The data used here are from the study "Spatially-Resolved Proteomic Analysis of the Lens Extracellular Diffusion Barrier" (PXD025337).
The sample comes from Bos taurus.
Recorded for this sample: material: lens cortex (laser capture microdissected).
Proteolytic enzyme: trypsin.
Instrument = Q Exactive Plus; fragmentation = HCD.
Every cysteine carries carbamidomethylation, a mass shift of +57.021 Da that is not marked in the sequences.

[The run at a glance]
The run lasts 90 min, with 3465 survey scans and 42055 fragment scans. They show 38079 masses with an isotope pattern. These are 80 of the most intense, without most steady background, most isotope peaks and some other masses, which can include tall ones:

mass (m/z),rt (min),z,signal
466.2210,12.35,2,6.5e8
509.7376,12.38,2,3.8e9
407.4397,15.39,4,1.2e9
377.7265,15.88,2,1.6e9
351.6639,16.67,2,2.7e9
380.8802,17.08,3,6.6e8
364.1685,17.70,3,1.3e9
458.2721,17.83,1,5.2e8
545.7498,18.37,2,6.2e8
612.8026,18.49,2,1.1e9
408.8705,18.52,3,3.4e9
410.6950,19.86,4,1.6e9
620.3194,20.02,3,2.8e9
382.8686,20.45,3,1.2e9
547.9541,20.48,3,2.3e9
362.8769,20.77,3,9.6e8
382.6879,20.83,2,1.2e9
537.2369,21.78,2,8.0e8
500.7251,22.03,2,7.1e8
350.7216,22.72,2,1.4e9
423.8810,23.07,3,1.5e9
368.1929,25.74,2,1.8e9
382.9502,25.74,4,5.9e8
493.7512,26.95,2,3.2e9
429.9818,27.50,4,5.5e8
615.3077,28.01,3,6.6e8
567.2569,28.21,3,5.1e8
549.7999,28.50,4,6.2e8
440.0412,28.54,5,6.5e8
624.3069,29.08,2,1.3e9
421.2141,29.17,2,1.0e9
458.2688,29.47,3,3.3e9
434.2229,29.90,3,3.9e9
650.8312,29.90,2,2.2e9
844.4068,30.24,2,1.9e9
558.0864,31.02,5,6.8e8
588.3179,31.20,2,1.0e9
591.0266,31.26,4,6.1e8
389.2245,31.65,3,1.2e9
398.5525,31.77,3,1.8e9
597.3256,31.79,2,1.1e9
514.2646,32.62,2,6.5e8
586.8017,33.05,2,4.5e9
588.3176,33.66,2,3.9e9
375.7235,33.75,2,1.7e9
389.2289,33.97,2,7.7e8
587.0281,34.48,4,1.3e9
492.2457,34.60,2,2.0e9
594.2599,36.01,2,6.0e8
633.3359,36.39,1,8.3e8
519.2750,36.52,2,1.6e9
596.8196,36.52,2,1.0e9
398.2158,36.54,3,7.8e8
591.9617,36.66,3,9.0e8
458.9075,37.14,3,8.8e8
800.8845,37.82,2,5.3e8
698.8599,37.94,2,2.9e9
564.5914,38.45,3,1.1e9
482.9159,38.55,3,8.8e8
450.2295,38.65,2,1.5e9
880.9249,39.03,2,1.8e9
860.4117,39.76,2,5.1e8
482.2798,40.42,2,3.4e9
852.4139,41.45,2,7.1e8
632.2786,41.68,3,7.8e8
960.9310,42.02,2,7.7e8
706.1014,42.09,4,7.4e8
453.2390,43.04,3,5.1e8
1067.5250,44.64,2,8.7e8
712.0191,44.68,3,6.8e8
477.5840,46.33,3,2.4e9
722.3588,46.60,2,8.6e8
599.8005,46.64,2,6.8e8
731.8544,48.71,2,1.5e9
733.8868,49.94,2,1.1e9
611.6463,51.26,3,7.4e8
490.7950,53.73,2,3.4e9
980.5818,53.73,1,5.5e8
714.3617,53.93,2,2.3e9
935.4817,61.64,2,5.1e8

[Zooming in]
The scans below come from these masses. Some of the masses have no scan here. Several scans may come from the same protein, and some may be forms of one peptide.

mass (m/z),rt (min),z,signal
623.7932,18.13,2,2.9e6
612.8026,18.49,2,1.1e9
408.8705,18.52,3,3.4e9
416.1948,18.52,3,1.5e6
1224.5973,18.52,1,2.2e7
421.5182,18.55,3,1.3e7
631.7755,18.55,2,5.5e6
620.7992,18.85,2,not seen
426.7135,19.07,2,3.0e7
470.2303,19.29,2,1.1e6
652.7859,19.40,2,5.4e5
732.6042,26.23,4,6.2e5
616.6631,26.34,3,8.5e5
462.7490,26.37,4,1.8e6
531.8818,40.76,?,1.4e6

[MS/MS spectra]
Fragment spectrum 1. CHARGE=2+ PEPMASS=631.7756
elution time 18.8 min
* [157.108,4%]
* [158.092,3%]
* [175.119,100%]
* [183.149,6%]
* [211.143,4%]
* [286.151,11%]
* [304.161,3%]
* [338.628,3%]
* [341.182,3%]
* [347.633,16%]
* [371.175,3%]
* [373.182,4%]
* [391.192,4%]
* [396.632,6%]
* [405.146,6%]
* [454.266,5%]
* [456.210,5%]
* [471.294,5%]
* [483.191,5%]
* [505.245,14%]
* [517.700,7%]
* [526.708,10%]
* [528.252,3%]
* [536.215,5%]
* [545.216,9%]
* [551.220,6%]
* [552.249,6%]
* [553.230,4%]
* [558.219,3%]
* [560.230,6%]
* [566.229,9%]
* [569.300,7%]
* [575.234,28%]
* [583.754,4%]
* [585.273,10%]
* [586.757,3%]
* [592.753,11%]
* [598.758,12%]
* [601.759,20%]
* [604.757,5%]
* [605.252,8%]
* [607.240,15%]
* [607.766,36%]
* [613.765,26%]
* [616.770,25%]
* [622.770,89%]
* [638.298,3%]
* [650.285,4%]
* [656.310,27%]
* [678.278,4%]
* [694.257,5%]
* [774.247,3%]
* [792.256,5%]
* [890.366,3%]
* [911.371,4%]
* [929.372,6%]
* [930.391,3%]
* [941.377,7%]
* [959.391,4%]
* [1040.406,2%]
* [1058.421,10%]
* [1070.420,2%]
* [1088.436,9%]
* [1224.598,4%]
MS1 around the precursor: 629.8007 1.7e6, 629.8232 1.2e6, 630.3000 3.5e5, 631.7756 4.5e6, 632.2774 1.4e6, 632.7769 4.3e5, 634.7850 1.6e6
Candidates, best first:
- IPSGVDAGHSER + a calcium ion in place of two protons (+37.947 Da) (site open) [strong, 90%]
Fragment assignments:
ion	m/z
y1-H2O	157.108
y1-NH3	158.092
y1	175.119
a2	183.149
b2	211.143
y2-H2O	286.151
y2	304.161
internal PSGV	341.182
y3-H2O	373.182
y3	391.192
y7-NH3^2+	396.632
y7^2+	405.146
b5	454.266
y9^2+	483.191
y10-H2O^2+	517.700
y10^2+	526.708
y4	528.252
y11-H2O^2+	566.229
y11^2+	575.234
y5	585.273
b6	607.240
parent-H2O^2+	622.770
y6-H2O	638.298
a7	650.285
y6	656.310
b7	678.278
y7-NH3	792.256
b10-H2O	941.377
b10	959.391
b11-H2O	1070.420
b11	1088.436

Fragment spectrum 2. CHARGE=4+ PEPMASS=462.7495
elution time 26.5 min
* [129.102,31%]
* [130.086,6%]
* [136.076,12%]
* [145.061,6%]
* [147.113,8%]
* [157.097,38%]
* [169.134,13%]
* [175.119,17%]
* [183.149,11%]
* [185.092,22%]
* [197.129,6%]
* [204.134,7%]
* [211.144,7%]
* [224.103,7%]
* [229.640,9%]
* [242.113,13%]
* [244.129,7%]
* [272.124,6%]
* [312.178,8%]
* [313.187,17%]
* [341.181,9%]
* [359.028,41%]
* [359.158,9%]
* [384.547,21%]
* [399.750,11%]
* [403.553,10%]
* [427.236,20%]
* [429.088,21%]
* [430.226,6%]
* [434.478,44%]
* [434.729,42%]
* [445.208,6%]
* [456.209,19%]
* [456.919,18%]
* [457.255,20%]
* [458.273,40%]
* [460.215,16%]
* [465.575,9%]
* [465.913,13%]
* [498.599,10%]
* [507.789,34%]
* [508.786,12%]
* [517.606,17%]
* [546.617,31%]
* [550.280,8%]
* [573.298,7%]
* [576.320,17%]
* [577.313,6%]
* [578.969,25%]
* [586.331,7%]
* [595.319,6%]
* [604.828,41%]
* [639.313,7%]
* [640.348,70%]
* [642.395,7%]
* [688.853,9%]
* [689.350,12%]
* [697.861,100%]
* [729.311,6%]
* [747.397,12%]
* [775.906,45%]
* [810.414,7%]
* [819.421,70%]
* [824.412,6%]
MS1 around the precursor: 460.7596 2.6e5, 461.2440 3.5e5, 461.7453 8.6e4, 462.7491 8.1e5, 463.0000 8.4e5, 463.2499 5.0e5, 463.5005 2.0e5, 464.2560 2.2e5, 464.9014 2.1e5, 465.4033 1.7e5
Relative to scan 1, this peptide measures about 585.43 Da heavier. Shared peaks include that scan's b2 and y1. Shifted by that mass, divided by the ion's charge: scan 1's y7^2+ to 697.861 (y13^2+ here), y9^2+ to 775.906 (y15^2+ here), y10^2+ to 819.421 (y16^2+ here).
Candidates, best first:
- IPSGVDAGHSERAIPVSR [very strong, 99%]
Fragment assignments:
ion	m/z
internal GV-CO	129.102
internal SG	145.061
internal GV	157.097
internal PV-CO	169.134
y1	175.119
a2	183.149
internal PS	185.092
internal PV	197.129
b2	211.144
internal PSG-H2O	224.103
y4^2+	229.640
internal PSG	242.113
internal SGV	244.129
internal GVD	272.124
y6-NH3^2+	313.187
internal PSGV	341.181
internal SGVD	359.158
y10^3+	384.547
y7^2+	399.750
y11^3+	403.553
y12^3+	427.236
y17^4+	434.478
y17^4+ iso1	434.729
internal PSGVD	456.209
y4	458.273
y13^3+	465.575
y13^3+ iso1	465.913
y14^3+	498.599
y9^2+	507.789
y15^3+	517.606
y16^3+	546.617
y10^2+	576.320
y17^3+	578.969
y11^2+	604.828
b13^2+	639.313
y12^2+	640.348
y6	642.395
y13-H2O^2+	688.853
y13-NH3^2+	689.350
y13^2+	697.861
y14^2+	747.397
y15^2+	775.906
y16-H2O^2+	810.414
y16^2+	819.421

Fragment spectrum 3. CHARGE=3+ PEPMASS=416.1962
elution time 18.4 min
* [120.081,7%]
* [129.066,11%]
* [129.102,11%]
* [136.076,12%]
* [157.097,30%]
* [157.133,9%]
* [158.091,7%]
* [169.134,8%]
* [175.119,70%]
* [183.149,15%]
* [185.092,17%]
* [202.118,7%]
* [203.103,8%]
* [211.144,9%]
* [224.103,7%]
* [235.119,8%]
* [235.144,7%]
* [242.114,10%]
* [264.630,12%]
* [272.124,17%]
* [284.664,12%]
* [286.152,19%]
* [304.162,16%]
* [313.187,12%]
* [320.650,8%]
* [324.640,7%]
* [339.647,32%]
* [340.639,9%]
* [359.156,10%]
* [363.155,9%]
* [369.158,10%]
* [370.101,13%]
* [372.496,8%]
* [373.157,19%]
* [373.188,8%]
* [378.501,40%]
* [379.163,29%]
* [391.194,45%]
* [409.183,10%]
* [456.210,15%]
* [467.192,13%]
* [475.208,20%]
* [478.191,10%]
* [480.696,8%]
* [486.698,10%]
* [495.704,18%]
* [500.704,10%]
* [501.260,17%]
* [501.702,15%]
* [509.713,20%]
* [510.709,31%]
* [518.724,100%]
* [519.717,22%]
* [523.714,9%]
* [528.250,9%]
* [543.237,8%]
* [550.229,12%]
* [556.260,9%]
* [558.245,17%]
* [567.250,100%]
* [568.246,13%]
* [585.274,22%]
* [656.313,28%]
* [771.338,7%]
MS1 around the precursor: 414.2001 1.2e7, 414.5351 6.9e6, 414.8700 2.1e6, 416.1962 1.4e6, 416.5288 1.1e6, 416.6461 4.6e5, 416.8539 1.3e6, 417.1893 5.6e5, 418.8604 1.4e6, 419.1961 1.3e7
Compared with scan 1, this peptide measures about 15.97 Da lighter. Recurring here: that scan's b2, y1, y2, y3, y4, y5 and y6. Moved by the same mass, divided by the ion's charge: that scan's y9^2+ to 475.208, y10^2+ to 518.724, y11^2+ to 567.250.
Candidates, best first:
- IPSGVDAGHSER with a sodium ion in place of a proton (+21.982 Da) (unlocalised) [strong, 90%]
Fragment assignments:
ion	m/z
internal AG	129.066
internal GV-CO	129.102
internal GV	157.097
y1-NH3	158.091
y1	175.119
a2	183.149
internal PS	185.092
b2	211.144
internal PSG-H2O	224.103
internal PSG	242.114
y4^2+	264.630
y2-H2O	286.152
y2	304.162
y3-H2O	373.188
y11^3+	378.501
y3	391.194
y9^2+	475.208
internal PSGVD(+21.98)	478.191
y10-H2O^2+	509.713
y10^2+	518.724
y4	528.250
y11-H2O^2+	558.245
y11^2+	567.250
y5-NH3	568.246
y5	585.274
y6	656.313

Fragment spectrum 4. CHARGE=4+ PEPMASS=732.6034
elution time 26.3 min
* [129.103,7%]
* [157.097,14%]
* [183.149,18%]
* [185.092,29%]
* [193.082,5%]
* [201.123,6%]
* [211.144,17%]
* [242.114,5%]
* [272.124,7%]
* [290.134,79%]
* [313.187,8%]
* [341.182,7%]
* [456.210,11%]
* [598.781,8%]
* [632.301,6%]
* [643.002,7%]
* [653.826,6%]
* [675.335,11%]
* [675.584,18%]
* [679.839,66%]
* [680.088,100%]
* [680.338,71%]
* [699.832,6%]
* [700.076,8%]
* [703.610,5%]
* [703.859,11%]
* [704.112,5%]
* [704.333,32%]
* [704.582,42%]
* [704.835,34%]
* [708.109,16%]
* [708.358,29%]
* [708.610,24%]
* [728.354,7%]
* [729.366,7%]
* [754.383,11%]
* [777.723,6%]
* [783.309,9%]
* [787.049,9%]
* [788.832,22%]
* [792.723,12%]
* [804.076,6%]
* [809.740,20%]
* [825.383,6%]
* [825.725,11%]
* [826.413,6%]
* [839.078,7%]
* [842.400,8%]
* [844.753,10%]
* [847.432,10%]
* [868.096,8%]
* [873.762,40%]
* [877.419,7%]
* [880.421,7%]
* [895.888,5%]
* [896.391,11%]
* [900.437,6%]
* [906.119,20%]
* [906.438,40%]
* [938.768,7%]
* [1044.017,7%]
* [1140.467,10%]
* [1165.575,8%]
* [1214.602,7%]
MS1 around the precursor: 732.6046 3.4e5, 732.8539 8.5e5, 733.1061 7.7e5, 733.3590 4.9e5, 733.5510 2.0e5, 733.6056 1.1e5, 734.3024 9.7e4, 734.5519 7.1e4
Against scan 2, the neutral mass is about 1079.42 Da heavier. The peaks in common include scan 2's b2. Moved by the same mass, divided by the ion's charge: that scan's y17^3+ to 938.768 (y27^3+ here), y17^4+ to 704.333 (y27^4+ here).
Candidates, best first:
- IPS(+79.97)GVDAGHSERAIPVSREEKPSSAPSS [weak, 55%]
- IPSGVDAGHS(+79.97)ERAIPVSREEKPSSAPSS [very weak, 25%]
Same sequence; the site is what is uncertain.
Fragment assignments (top candidate):
ion	m/z
a2	183.149
y2	193.082
b2	211.144
y3-H2O	272.124
y3	290.134
internal KPS	313.187
y18^3+	643.002
b19^3+	680.338
y27^4+	704.333
y27^4+ iso1	704.582
y27^4+ iso2	704.835
parent-H3PO4^4+	708.109
parent-H3PO4^4+ iso1	708.358
parent-H3PO4^4+ iso2	708.610
parent-NH3^4+	728.354
y14^2+	729.366
b16-NH3^2+	825.383
b17^2+	877.419
y27^3+	938.768

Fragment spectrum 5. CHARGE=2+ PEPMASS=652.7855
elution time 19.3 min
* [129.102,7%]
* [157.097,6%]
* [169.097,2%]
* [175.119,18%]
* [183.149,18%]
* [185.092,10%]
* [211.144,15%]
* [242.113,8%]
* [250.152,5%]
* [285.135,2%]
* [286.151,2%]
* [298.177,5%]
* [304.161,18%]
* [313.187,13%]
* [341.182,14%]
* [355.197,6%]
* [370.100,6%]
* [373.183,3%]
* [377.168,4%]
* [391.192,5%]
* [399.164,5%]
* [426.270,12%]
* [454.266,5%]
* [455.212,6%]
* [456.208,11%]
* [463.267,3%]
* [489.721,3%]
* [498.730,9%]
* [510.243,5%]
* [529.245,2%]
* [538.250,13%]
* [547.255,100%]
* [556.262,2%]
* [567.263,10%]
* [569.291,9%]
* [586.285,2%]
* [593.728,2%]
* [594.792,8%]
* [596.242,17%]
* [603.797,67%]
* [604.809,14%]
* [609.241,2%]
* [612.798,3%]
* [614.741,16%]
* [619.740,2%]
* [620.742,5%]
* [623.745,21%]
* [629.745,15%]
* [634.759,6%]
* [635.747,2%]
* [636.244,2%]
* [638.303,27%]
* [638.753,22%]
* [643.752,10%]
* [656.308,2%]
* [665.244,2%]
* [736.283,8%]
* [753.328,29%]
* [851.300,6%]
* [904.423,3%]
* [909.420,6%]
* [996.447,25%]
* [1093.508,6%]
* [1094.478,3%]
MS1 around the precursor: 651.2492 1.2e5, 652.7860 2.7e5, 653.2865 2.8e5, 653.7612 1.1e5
Compared with scan 1, the neutral mass is about 42.02 Da heavier. Shared peaks include scan 1's b2, b5, y1 and y2. Shifted by that mass, divided by the ion's charge: that scan's y11^2+ to 596.242.
Candidates, best first:
- IPSGVDAGHS(+79.97)ER [strong, 95%]
Fragment assignments:
ion	m/z
internal GV-CO	129.102
internal GV	157.097
y1	175.119
a2	183.149
internal PS	185.092
b2	211.144
internal PSG	242.113
y2-H2O	286.151
b3	298.177
y2	304.161
internal PSGV	341.182
b4	355.197
y3-H3PO4	373.183
y7-H3PO4^2+	377.168
a5	426.270
b5	454.266
y9-H3PO4^2+	455.212
internal PSGVD	456.208
y10-H3PO4^2+	498.730
y4-H3PO4	510.243
y11-H3PO4^2+	547.255
y5-H3PO4	567.263
b6	569.291
y11^2+	596.242
parent-H3PO4^2+	603.797
y6-H3PO4	638.303
y5	665.244
y6	736.283
y7-H3PO4	753.328
y7	851.300
y9-H3PO4	909.420
y10-H3PO4	996.447
y11-H3PO4	1093.508

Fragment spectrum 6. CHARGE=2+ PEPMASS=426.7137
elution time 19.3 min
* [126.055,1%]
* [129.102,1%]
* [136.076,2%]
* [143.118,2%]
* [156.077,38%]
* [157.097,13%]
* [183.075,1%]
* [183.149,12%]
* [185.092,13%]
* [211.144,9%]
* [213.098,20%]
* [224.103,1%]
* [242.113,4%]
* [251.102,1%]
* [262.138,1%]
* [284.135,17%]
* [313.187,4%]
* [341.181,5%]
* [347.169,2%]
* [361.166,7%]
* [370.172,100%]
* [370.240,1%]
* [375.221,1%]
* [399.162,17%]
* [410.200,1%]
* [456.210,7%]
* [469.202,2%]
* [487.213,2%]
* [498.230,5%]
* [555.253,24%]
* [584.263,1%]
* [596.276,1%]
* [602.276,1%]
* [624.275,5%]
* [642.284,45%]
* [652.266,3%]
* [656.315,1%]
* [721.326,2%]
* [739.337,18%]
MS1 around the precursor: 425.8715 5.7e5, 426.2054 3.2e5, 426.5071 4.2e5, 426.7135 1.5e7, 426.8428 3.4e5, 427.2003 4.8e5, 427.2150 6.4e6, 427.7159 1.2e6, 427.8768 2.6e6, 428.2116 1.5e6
Against scan 5, the neutral mass is about 452.14 Da lighter. Recurring here: that scan's b2. Moved by the same mass, divided by the ion's charge: scan 5's y5 to 213.098 (y2 here), y6 to 284.135 (y3 here), y7 to 399.162 (y4 here), y11^2+ to 370.172 (y8^2+ here).
Candidates, best first:
- IPSGVDAGH [very strong, 99%]
Fragment assignments:
ion	m/z
internal GV-CO	129.102
y1	156.077
internal GV	157.097
a2	183.149
internal PS	185.092
b2	211.144
y2	213.098
internal PSG-H2O	224.103
internal PSG	242.113
y3	284.135
internal PSGV	341.181
y8-H2O^2+	361.166
y8^2+	370.172
y4	399.162
internal PSGVD	456.210
y5	498.230
y6	555.253
y7-H2O	624.275
y7	642.284
y8-H2O	721.326
y8	739.337

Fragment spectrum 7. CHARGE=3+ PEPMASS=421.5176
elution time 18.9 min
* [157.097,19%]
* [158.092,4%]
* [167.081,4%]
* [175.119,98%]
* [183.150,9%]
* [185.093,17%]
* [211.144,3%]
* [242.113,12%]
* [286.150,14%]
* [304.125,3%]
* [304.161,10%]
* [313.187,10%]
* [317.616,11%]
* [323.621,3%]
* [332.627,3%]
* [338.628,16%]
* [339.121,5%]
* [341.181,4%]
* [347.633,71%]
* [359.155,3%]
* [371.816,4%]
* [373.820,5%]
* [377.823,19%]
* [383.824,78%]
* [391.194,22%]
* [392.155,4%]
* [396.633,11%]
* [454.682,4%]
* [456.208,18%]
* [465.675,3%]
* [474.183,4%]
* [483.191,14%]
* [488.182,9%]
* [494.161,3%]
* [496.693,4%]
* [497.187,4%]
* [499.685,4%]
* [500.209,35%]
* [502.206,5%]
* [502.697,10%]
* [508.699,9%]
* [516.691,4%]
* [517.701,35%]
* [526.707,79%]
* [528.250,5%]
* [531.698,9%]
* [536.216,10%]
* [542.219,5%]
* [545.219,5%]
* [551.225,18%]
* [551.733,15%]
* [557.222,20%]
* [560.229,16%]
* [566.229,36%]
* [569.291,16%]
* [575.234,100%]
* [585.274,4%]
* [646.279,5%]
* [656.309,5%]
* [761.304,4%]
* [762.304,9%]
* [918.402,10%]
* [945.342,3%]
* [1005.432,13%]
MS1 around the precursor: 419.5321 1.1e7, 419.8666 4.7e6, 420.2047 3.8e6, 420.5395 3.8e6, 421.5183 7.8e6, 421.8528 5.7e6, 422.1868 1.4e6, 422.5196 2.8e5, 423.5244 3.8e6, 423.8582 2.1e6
Same neutral mass as scan 1, at another charge and at about the same time. The peaks in common include scan 1's y2, y3, y4, y5, y6, y9^2+, y10^2+ and y11^2+.
Candidates, best first:
- IPSGVDAGHSER with a calcium ion in place of two protons (+37.947 Da) (unlocalised) [strong, 90%]
Fragment assignments:
ion	m/z
internal GV	157.097
y1-NH3	158.092
internal PS-H2O	167.081
y1	175.119
a2	183.150
internal PS	185.093
b2	211.144
internal PSG	242.113
y2-H2O	286.150
y2	304.161
internal PSGV	341.181
y11^3+	383.824
y3	391.194
y7-NH3^2+	396.633
y8^2+	454.682
y9-H2O^2+	474.183
y9^2+	483.191
y10-H2O^2+	517.701
y10^2+	526.707
y4	528.250
y11-H2O^2+	566.229
y11^2+	575.234
y5	585.274
y6	656.309

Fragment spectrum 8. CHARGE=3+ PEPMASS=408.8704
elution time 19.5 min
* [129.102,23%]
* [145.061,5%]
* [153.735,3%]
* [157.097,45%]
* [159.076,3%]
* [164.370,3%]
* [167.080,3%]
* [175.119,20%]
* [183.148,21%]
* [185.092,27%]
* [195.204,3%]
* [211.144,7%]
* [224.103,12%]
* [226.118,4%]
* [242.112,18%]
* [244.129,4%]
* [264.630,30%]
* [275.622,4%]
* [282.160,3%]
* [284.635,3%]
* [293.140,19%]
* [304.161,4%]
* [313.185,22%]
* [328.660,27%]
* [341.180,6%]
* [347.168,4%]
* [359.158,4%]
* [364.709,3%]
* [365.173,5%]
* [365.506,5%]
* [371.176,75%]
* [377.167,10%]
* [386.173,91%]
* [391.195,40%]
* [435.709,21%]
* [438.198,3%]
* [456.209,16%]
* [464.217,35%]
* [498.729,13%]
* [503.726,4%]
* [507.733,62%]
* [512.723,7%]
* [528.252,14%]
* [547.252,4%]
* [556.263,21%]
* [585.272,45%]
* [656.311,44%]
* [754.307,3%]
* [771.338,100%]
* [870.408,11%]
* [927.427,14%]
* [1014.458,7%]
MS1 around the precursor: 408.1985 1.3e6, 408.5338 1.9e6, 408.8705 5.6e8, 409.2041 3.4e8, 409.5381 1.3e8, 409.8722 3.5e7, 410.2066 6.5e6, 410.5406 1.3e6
Against scan 3, the neutral mass is about 21.98 Da lighter. The peaks in common include scan 3's b2, y1, y2, y3, y4, y4^2+, y5 and y6. Moved by the same mass, divided by the ion's charge: scan 3's y9^2+ to 464.217, y10^2+ to 507.733, y11^2+ to 556.263, y11^3+ to 371.176.
Candidates, best first:
- IPSGVDAGHSER [very strong, 99%]
Fragment assignments:
ion	m/z
internal GV-CO	129.102
internal SG	145.061
internal GV	157.097
internal PS-H2O	167.080
y1	175.119
a2	183.148
internal PS	185.092
b2	211.144
internal PSG-H2O	224.103
internal SGV-H2O	226.118
internal PSG	242.112
internal SGV	244.129
y4^2+	264.630
y5^2+	293.140
y2	304.161
y6^2+	328.660
internal PSGV	341.180
internal SGVD	359.158
y11^3+	371.176
y7-H2O^2+	377.167
y7^2+	386.173
y3	391.195
y8^2+	435.709
internal PSGVD	456.209
y9^2+	464.217
y10-H2O^2+	498.729
y10^2+	507.733
y4	528.252
y11-H2O^2+	547.252
y11^2+	556.263
y5	585.272
y6	656.311
y7-NH3	754.307
y7	771.338
y8	870.408
y9	927.427
y10	1014.458

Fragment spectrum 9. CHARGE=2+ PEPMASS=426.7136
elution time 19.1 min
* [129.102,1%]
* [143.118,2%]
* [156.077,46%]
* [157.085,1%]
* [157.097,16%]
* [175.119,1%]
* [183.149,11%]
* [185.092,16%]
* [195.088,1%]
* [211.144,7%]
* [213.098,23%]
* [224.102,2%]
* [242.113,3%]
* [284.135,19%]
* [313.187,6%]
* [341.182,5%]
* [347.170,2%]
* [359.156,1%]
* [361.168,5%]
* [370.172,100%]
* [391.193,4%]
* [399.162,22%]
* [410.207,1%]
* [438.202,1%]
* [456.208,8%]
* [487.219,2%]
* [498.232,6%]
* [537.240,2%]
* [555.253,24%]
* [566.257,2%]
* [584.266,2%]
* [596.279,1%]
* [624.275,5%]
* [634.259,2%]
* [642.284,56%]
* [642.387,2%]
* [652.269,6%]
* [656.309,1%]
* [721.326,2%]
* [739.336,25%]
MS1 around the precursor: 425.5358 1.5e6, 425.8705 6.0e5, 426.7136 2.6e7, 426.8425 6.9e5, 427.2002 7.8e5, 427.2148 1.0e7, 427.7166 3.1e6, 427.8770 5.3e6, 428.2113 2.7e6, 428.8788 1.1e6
Same precursor as scan 6 and at about the same time. Recurring here: scan 6's y2, y3, y4, y5, y6, y7, y8 and y8^2+.
Candidates, best first:
- IPSGVDAGH [very strong, 99%]
Fragment assignments:
ion	m/z
internal GV-CO	129.102
y1	156.077
internal GV	157.097
a2	183.149
internal PS	185.092
y2-H2O	195.088
b2	211.144
y2	213.098
internal PSG-H2O	224.102
internal PSG	242.113
y3	284.135
internal PSGV	341.182
internal SGVD	359.156
y8-H2O^2+	361.168
y8^2+	370.172
y4	399.162
internal PSGVD	456.208
y5	498.232
y6-H2O	537.240
y6	555.253
y7-H2O	624.275
y7	642.284
y8-H2O	721.326
y8	739.336

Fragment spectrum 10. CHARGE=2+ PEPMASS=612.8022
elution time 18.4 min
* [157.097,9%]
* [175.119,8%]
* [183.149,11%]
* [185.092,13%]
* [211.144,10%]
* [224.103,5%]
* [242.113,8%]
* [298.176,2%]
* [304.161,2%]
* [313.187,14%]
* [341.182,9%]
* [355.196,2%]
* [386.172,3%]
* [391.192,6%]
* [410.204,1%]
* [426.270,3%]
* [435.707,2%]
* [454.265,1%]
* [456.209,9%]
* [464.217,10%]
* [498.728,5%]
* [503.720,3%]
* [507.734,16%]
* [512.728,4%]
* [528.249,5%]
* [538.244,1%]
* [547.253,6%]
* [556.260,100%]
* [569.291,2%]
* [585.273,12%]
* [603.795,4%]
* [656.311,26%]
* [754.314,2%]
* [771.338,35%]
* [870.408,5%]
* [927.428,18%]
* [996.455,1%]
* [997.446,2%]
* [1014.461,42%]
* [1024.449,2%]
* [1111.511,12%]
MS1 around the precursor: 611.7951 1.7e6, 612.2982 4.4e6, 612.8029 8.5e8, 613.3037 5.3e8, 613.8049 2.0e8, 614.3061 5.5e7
The same neutral mass as scan 8, at another charge. Shared peaks include scan 8's y7^2+, y8, y8^2+, y9, y9^2+, y10, y10^2+ and y11^2+.
Candidates, best first:
- IPSGVDAGHSER [very strong, 99%]
Fragment assignments:
ion	m/z
internal GV	157.097
y1	175.119
a2	183.149
internal PS	185.092
b2	211.144
internal PSG-H2O	224.103
internal PSG	242.113
b3	298.176
y2	304.161
internal PSGV	341.182
b4	355.196
y7^2+	386.172
y3	391.192
a5	426.270
y8^2+	435.707
b5	454.265
internal PSGVD	456.209
y9^2+	464.217
y10-H2O^2+	498.728
y10^2+	507.734
y4	528.249
y11-H2O^2+	547.253
y11^2+	556.260
b6	569.291
y5	585.273
parent-H2O^2+	603.795
y6	656.311
y7-NH3	754.314
y7	771.338
y8	870.408
y9	927.428
y10-H2O	996.455
y10	1014.461
y11	1111.511

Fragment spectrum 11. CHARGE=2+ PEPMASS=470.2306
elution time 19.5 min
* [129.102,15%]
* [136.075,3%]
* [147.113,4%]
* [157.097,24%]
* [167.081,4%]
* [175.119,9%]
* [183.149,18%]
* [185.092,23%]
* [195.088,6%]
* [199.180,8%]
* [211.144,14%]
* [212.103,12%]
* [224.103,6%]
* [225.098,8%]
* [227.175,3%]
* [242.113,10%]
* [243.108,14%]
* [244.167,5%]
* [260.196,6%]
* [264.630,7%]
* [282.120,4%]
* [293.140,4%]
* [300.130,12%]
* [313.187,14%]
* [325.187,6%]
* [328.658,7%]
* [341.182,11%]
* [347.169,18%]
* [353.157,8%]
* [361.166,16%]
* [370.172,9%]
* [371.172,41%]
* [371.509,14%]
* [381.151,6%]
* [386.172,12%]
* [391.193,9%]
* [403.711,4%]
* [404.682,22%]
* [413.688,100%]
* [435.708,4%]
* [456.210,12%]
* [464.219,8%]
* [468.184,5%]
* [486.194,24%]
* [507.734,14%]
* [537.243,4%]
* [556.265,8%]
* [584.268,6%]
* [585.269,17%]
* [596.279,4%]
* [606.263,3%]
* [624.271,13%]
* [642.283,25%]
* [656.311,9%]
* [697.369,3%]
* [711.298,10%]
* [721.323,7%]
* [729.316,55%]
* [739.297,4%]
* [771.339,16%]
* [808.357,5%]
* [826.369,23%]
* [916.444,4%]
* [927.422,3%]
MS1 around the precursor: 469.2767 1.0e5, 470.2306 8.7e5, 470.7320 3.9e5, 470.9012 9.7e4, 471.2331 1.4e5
Compared with scan 6, the neutral mass is about 87.03 Da heavier. Shared peaks include scan 6's b2. Shifted by that mass: scan 6's y1 to 243.108 (y2 here), y2 to 300.130 (y3 here), y4 to 486.194 (y5 here), y5 to 585.269 (y6 here), y6 to 642.283 (y7 here).
Candidates, best first:
- IPSGVDAGHS [very strong, 99%]
Fragment assignments:
ion	m/z
internal GV-CO	129.102
internal GV	157.097
internal PS-H2O	167.081
a2	183.149
internal PS	185.092
internal GH	195.088
b2	211.144
internal PSG-H2O	224.103
y2-H2O	225.098
internal PSG	242.113
y2	243.108
y3-H2O	282.120
y3	300.130
internal PSGV	341.182
y4-H2O	353.157
internal DAGH	381.151
y9-H2O^2+	404.682
y9^2+	413.688
internal PSGVD	456.210
y5-H2O	468.184
y5	486.194
y6	585.269
y7-H2O	624.271
y7	642.283
y8	729.316
y9-H2O	808.357
y9	826.369

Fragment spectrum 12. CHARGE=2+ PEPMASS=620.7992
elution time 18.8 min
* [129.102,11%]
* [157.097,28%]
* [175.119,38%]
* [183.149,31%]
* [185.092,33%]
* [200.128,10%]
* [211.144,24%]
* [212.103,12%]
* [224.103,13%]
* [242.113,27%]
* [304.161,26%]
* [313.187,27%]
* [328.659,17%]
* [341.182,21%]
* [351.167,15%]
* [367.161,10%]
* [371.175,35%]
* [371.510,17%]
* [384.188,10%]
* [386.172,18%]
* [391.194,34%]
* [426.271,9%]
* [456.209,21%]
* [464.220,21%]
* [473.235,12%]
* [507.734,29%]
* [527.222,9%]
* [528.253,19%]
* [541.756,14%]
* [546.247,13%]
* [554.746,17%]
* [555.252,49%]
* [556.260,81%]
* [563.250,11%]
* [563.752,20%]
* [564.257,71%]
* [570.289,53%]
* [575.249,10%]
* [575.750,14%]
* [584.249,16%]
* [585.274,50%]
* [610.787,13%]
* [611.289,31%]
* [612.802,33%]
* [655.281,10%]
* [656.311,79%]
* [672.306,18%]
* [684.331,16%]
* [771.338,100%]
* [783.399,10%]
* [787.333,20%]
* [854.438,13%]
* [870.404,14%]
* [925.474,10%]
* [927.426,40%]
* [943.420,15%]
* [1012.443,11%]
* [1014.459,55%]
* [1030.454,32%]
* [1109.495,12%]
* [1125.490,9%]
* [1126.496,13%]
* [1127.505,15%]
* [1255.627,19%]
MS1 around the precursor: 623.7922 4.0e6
Candidates, best first: no reliable match

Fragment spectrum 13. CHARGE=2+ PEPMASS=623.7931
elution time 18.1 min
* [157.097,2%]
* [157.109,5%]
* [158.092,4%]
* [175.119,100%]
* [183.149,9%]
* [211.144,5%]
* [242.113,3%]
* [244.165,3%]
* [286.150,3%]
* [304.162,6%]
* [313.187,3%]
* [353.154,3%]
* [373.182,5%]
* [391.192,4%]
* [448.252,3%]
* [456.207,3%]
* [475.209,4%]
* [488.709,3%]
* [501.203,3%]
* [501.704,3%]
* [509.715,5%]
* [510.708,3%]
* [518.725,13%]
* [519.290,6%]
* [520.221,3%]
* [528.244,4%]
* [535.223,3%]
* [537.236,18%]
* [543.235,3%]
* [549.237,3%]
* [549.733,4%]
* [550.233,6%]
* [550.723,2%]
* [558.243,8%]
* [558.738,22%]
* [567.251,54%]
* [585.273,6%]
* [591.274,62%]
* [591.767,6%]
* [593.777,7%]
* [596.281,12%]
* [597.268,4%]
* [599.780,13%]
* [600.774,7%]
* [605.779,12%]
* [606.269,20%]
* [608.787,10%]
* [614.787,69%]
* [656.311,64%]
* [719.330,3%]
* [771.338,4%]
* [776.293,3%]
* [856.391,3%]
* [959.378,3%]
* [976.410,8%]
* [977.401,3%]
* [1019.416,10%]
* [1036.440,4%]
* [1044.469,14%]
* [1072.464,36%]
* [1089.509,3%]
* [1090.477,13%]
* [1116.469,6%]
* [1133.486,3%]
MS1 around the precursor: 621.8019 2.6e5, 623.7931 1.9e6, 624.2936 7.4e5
Same neutral mass as scan 3, at another charge and at about the same time. The peaks in common include scan 3's y1, y2, y3, y5, y6, y9^2+, y10^2+ and y11^2+.
Candidates, best first:
- IPSGVDAGHSER, carrying a sodium ion in place of a proton (+21.982 Da) at an undetermined site [strong, 90%]
Fragment assignments:
ion	m/z
internal GV	157.097
y1-H2O	157.109
y1-NH3	158.092
y1	175.119
a2	183.149
b2	211.144
internal PSG	242.113
y2-H2O	286.150
y2	304.162
internal AGHS	353.154
y3-H2O	373.182
y3	391.192
y9^2+	475.209
y10-H2O^2+	509.715
y10^2+	518.725
y11-H2O^2+	558.243
y11-NH3^2+	558.738
y11^2+	567.251
y5	585.273
b6	591.274
parent-H2O^2+	614.787
y6	656.311
b8	719.330
y7-NH3	776.293
b9	856.391
y10-NH3	1019.416
y10	1036.440
a11	1044.469
b11	1072.464
y11-NH3	1116.469
y11	1133.486

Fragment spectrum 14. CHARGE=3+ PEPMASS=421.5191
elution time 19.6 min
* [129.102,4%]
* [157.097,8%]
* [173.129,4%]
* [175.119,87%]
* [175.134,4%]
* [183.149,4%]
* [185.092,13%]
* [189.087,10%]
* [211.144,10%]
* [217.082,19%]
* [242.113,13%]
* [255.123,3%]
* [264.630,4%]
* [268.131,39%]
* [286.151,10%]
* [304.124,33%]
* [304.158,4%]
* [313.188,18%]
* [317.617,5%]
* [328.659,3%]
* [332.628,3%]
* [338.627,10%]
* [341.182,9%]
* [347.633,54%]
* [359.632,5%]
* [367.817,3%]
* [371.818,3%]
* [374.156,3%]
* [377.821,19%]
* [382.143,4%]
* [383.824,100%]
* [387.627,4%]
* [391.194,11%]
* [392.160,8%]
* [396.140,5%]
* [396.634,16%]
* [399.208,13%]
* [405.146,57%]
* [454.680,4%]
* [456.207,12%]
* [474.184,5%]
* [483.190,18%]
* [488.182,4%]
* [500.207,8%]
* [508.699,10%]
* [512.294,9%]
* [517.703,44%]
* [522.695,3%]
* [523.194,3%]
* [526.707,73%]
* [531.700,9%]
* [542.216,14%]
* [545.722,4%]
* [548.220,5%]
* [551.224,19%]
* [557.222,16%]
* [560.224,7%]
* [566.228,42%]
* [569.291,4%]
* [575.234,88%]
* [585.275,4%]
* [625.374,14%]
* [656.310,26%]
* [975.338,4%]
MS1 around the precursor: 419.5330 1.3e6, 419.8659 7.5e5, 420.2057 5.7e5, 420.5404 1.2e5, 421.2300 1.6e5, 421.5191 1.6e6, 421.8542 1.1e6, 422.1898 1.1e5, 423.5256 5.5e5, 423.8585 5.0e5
The same neutral mass as scan 1, at another charge. Recurring here: scan 1's y2, y3, y5, y6, y7^2+, y9^2+, y10^2+ and y11^2+.
Candidates, best first:
- IPSGVDAGHSER plus a calcium ion in place of two protons (+37.947 Da), site not determined [strong, 90%]
Fragment assignments:
ion	m/z
internal GV-CO	129.102
internal GV	157.097
y1	175.119
a2	183.149
internal PS	185.092
internal SE-CO	189.087
b2	211.144
internal SE	217.082
internal PSG	242.113
y4^2+	264.630
y2-H2O	286.151
y2	304.158
y6^2+	328.659
internal PSGV	341.182
y11^3+	383.824
y3	391.194
y7-H2O^2+	396.140
y7-NH3^2+	396.634
y7^2+	405.146
y8^2+	454.680
y9-H2O^2+	474.184
y9^2+	483.190
y10-H2O^2+	517.703
y10^2+	526.707
y11-H2O^2+	566.228
y11^2+	575.234
y5	585.275
y6	656.310

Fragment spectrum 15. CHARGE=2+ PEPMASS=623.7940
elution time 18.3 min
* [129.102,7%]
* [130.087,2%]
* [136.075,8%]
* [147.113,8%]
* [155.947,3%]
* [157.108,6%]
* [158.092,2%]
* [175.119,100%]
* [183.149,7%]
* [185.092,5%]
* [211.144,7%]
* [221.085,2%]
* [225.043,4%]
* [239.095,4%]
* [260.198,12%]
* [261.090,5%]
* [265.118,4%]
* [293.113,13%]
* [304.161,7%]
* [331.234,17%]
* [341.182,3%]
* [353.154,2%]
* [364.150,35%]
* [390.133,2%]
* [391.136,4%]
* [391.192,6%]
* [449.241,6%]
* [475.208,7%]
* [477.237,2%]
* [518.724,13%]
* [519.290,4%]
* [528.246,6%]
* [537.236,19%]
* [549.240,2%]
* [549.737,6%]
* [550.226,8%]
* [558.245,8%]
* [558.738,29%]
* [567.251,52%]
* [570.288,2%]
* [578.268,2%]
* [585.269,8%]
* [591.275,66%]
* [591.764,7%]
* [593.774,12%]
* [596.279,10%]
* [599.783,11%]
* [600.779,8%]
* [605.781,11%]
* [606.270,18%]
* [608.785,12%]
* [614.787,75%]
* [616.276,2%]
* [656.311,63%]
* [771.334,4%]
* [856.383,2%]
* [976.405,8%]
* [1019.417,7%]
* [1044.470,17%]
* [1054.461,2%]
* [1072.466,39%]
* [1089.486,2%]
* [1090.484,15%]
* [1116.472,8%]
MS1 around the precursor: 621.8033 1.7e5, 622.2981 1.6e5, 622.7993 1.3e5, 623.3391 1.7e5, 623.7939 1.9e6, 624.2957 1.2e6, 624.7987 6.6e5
Same precursor as scan 13 and at about the same time. The peaks in common include that scan's y1, y2, y3, y5, y6, y9^2+, y10^2+ and y11^2+.
Candidates, best first:
- IPSGVDAGHSER + a sodium ion in place of a proton (+21.982 Da) (site open) [strong, 90%]
Fragment assignments:
ion	m/z
y1-H2O	157.108
y1-NH3	158.092
y1	175.119
a2	183.149
internal PS	185.092
b2	211.144
y2	304.161
internal PSGV	341.182
internal AGHS	353.154
y3	391.192
y9^2+	475.208
y10^2+	518.724
y11-H2O^2+	558.245
y11-NH3^2+	558.738
y11^2+	567.251
y5	585.269
b6	591.275
parent-H2O^2+	614.787
y6	656.311
y10-NH3	1019.417
a11	1044.470
b11-H2O	1054.461
b11	1072.466
y11-NH3	1116.472

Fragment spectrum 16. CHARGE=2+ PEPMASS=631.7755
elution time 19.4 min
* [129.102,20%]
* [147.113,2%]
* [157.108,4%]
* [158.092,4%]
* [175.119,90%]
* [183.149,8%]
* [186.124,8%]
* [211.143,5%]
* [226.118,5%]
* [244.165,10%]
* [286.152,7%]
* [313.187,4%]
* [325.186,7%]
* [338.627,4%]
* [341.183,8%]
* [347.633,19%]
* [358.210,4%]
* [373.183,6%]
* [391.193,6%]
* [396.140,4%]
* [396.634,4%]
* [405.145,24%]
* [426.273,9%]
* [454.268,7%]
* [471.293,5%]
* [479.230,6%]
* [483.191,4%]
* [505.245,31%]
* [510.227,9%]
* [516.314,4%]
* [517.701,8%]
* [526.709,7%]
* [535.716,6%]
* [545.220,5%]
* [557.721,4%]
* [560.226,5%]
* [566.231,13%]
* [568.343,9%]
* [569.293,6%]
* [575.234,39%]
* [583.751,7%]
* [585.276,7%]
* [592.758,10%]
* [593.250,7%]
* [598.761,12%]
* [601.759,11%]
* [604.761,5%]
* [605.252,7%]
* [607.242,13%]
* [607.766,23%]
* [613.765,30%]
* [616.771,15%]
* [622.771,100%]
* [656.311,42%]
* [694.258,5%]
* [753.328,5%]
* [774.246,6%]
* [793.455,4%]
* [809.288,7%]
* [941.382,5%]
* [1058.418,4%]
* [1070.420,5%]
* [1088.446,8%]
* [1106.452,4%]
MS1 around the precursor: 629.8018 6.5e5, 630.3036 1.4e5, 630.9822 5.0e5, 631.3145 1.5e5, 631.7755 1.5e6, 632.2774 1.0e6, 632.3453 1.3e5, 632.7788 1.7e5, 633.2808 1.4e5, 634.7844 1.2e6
Same precursor as scan 1. Shared peaks include scan 1's y1, y3, y5, y6, y7^2+, y9^2+, y10^2+ and y11^2+.
Candidates, best first:
- IPSGVDAGHSER and a calcium ion in place of two protons (+37.947 Da), position not fixed by the fragments [strong, 90%]
Fragment assignments:
ion	m/z
y1-H2O	157.108
y1-NH3	158.092
y1	175.119
a2	183.149
b2	211.143
y2-H2O	286.152
internal PSGV	341.183
y3-H2O	373.183
y3	391.193
y7-H2O^2+	396.140
y7-NH3^2+	396.634
y7^2+	405.145
a5	426.273
b5	454.268
y9^2+	483.191
y10-H2O^2+	517.701
y10^2+	526.709
b11-H2O^2+	535.716
y11-H2O^2+	566.231
y11^2+	575.234
y5	585.276
b6	607.242
parent-H2O^2+	622.771
y6	656.311
y7	809.288
b10-H2O	941.382
b11-H2O	1070.420
b11	1088.446

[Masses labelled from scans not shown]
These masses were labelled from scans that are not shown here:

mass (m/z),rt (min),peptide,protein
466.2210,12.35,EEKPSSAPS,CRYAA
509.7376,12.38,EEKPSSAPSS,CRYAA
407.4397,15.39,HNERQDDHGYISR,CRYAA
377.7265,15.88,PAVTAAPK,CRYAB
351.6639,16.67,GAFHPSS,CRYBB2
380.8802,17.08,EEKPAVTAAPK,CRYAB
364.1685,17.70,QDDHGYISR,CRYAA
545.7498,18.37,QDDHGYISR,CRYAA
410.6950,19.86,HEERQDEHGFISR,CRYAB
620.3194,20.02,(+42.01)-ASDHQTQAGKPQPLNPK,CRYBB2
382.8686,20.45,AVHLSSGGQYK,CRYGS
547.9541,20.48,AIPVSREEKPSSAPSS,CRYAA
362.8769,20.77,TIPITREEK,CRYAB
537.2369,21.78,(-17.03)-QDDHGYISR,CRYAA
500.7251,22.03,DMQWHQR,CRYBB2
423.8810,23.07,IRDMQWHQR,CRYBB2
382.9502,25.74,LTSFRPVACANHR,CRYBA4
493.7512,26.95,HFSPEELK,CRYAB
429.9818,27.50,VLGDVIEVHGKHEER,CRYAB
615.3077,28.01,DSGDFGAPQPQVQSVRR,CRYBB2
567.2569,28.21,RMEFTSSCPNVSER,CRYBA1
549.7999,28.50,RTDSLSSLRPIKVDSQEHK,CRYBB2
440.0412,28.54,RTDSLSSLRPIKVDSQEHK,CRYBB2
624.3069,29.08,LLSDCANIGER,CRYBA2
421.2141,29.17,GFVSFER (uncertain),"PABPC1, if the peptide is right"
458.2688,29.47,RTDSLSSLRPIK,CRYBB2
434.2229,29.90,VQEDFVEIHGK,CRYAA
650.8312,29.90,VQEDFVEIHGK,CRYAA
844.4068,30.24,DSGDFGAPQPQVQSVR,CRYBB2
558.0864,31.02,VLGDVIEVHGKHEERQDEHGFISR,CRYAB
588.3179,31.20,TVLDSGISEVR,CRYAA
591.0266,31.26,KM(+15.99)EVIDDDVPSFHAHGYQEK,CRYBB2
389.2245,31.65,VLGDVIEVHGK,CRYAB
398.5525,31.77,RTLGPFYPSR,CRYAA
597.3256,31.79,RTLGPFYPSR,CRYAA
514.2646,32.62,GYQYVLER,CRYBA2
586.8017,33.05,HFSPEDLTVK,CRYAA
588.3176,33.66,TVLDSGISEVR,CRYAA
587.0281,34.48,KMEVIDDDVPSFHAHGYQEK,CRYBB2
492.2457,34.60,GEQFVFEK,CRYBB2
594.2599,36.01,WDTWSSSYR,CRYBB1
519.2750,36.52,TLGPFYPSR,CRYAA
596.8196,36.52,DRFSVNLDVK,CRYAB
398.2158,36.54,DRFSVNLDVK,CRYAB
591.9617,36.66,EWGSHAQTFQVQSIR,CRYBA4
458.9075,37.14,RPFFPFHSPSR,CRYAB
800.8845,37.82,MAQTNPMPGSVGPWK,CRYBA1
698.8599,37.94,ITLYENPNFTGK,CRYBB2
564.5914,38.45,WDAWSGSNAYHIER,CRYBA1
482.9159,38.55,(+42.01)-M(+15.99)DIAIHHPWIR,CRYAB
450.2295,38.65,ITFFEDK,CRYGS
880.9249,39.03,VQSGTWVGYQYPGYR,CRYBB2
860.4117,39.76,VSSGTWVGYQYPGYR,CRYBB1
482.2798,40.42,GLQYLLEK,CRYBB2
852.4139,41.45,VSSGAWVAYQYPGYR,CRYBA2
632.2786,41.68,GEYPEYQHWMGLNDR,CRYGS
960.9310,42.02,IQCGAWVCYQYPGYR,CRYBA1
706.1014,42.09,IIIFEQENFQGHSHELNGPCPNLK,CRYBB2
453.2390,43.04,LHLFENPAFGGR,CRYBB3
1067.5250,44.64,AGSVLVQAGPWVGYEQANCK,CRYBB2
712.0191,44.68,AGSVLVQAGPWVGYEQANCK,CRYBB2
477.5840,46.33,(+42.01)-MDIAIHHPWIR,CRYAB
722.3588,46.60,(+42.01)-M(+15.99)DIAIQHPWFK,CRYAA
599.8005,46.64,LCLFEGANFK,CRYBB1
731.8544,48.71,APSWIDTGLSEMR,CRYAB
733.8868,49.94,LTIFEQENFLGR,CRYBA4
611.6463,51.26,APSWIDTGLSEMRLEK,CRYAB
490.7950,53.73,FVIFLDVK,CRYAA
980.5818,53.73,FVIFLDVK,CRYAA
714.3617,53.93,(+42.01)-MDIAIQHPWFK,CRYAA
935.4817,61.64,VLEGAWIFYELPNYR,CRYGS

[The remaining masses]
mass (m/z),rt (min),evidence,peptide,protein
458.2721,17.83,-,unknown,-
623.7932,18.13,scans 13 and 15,"IPSGVDAGHSER, carrying a sodium ion in place of a proton (+21.982 Da) at an undetermined site",CRYAA
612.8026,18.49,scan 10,IPSGVDAGHSER,CRYAA
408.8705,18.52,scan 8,IPSGVDAGHSER,CRYAA
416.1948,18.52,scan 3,"IPSGVDAGHSER plus a sodium ion in place of a proton (+21.982 Da), site not determined",CRYAA
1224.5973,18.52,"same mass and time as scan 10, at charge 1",IPSGVDAGHSER,CRYAA
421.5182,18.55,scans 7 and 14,IPSGVDAGHSER with a calcium ion in place of two protons (+37.947 Da) (unlocalised),CRYAA
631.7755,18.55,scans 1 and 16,IPSGVDAGHSER with a calcium ion in place of two protons (+37.947 Da); the site is not settled,CRYAA
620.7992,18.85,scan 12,unknown,-
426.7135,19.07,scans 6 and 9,IPSGVDAGH,CRYAA
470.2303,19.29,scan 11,IPSGVDAGHS,CRYAA
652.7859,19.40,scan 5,IPSGVDAGHS(+79.97)ER,CRYAA
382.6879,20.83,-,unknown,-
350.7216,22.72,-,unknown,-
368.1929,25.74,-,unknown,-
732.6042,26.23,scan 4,IPS(+79.97)GVDAGHSERAIPVSREEKPSSAPSS (uncertain),"CRYAA, if the peptide is right"
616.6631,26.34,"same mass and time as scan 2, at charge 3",IPSGVDAGHSERAIPVSR,CRYAA
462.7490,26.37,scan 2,IPSGVDAGHSERAIPVSR,CRYAA
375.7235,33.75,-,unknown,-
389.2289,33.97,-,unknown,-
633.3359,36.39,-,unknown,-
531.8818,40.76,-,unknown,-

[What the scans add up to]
- Scans 1, 2, 3, 5, 6, 7, 8, 9, 10, 11, 13, 14, 15 and 16: 4 peptides of Alpha-crystallin A chain (CRYAA, P02470). These scans cover residues 146-163 of its 173 residues. Scan 4 may belong here too.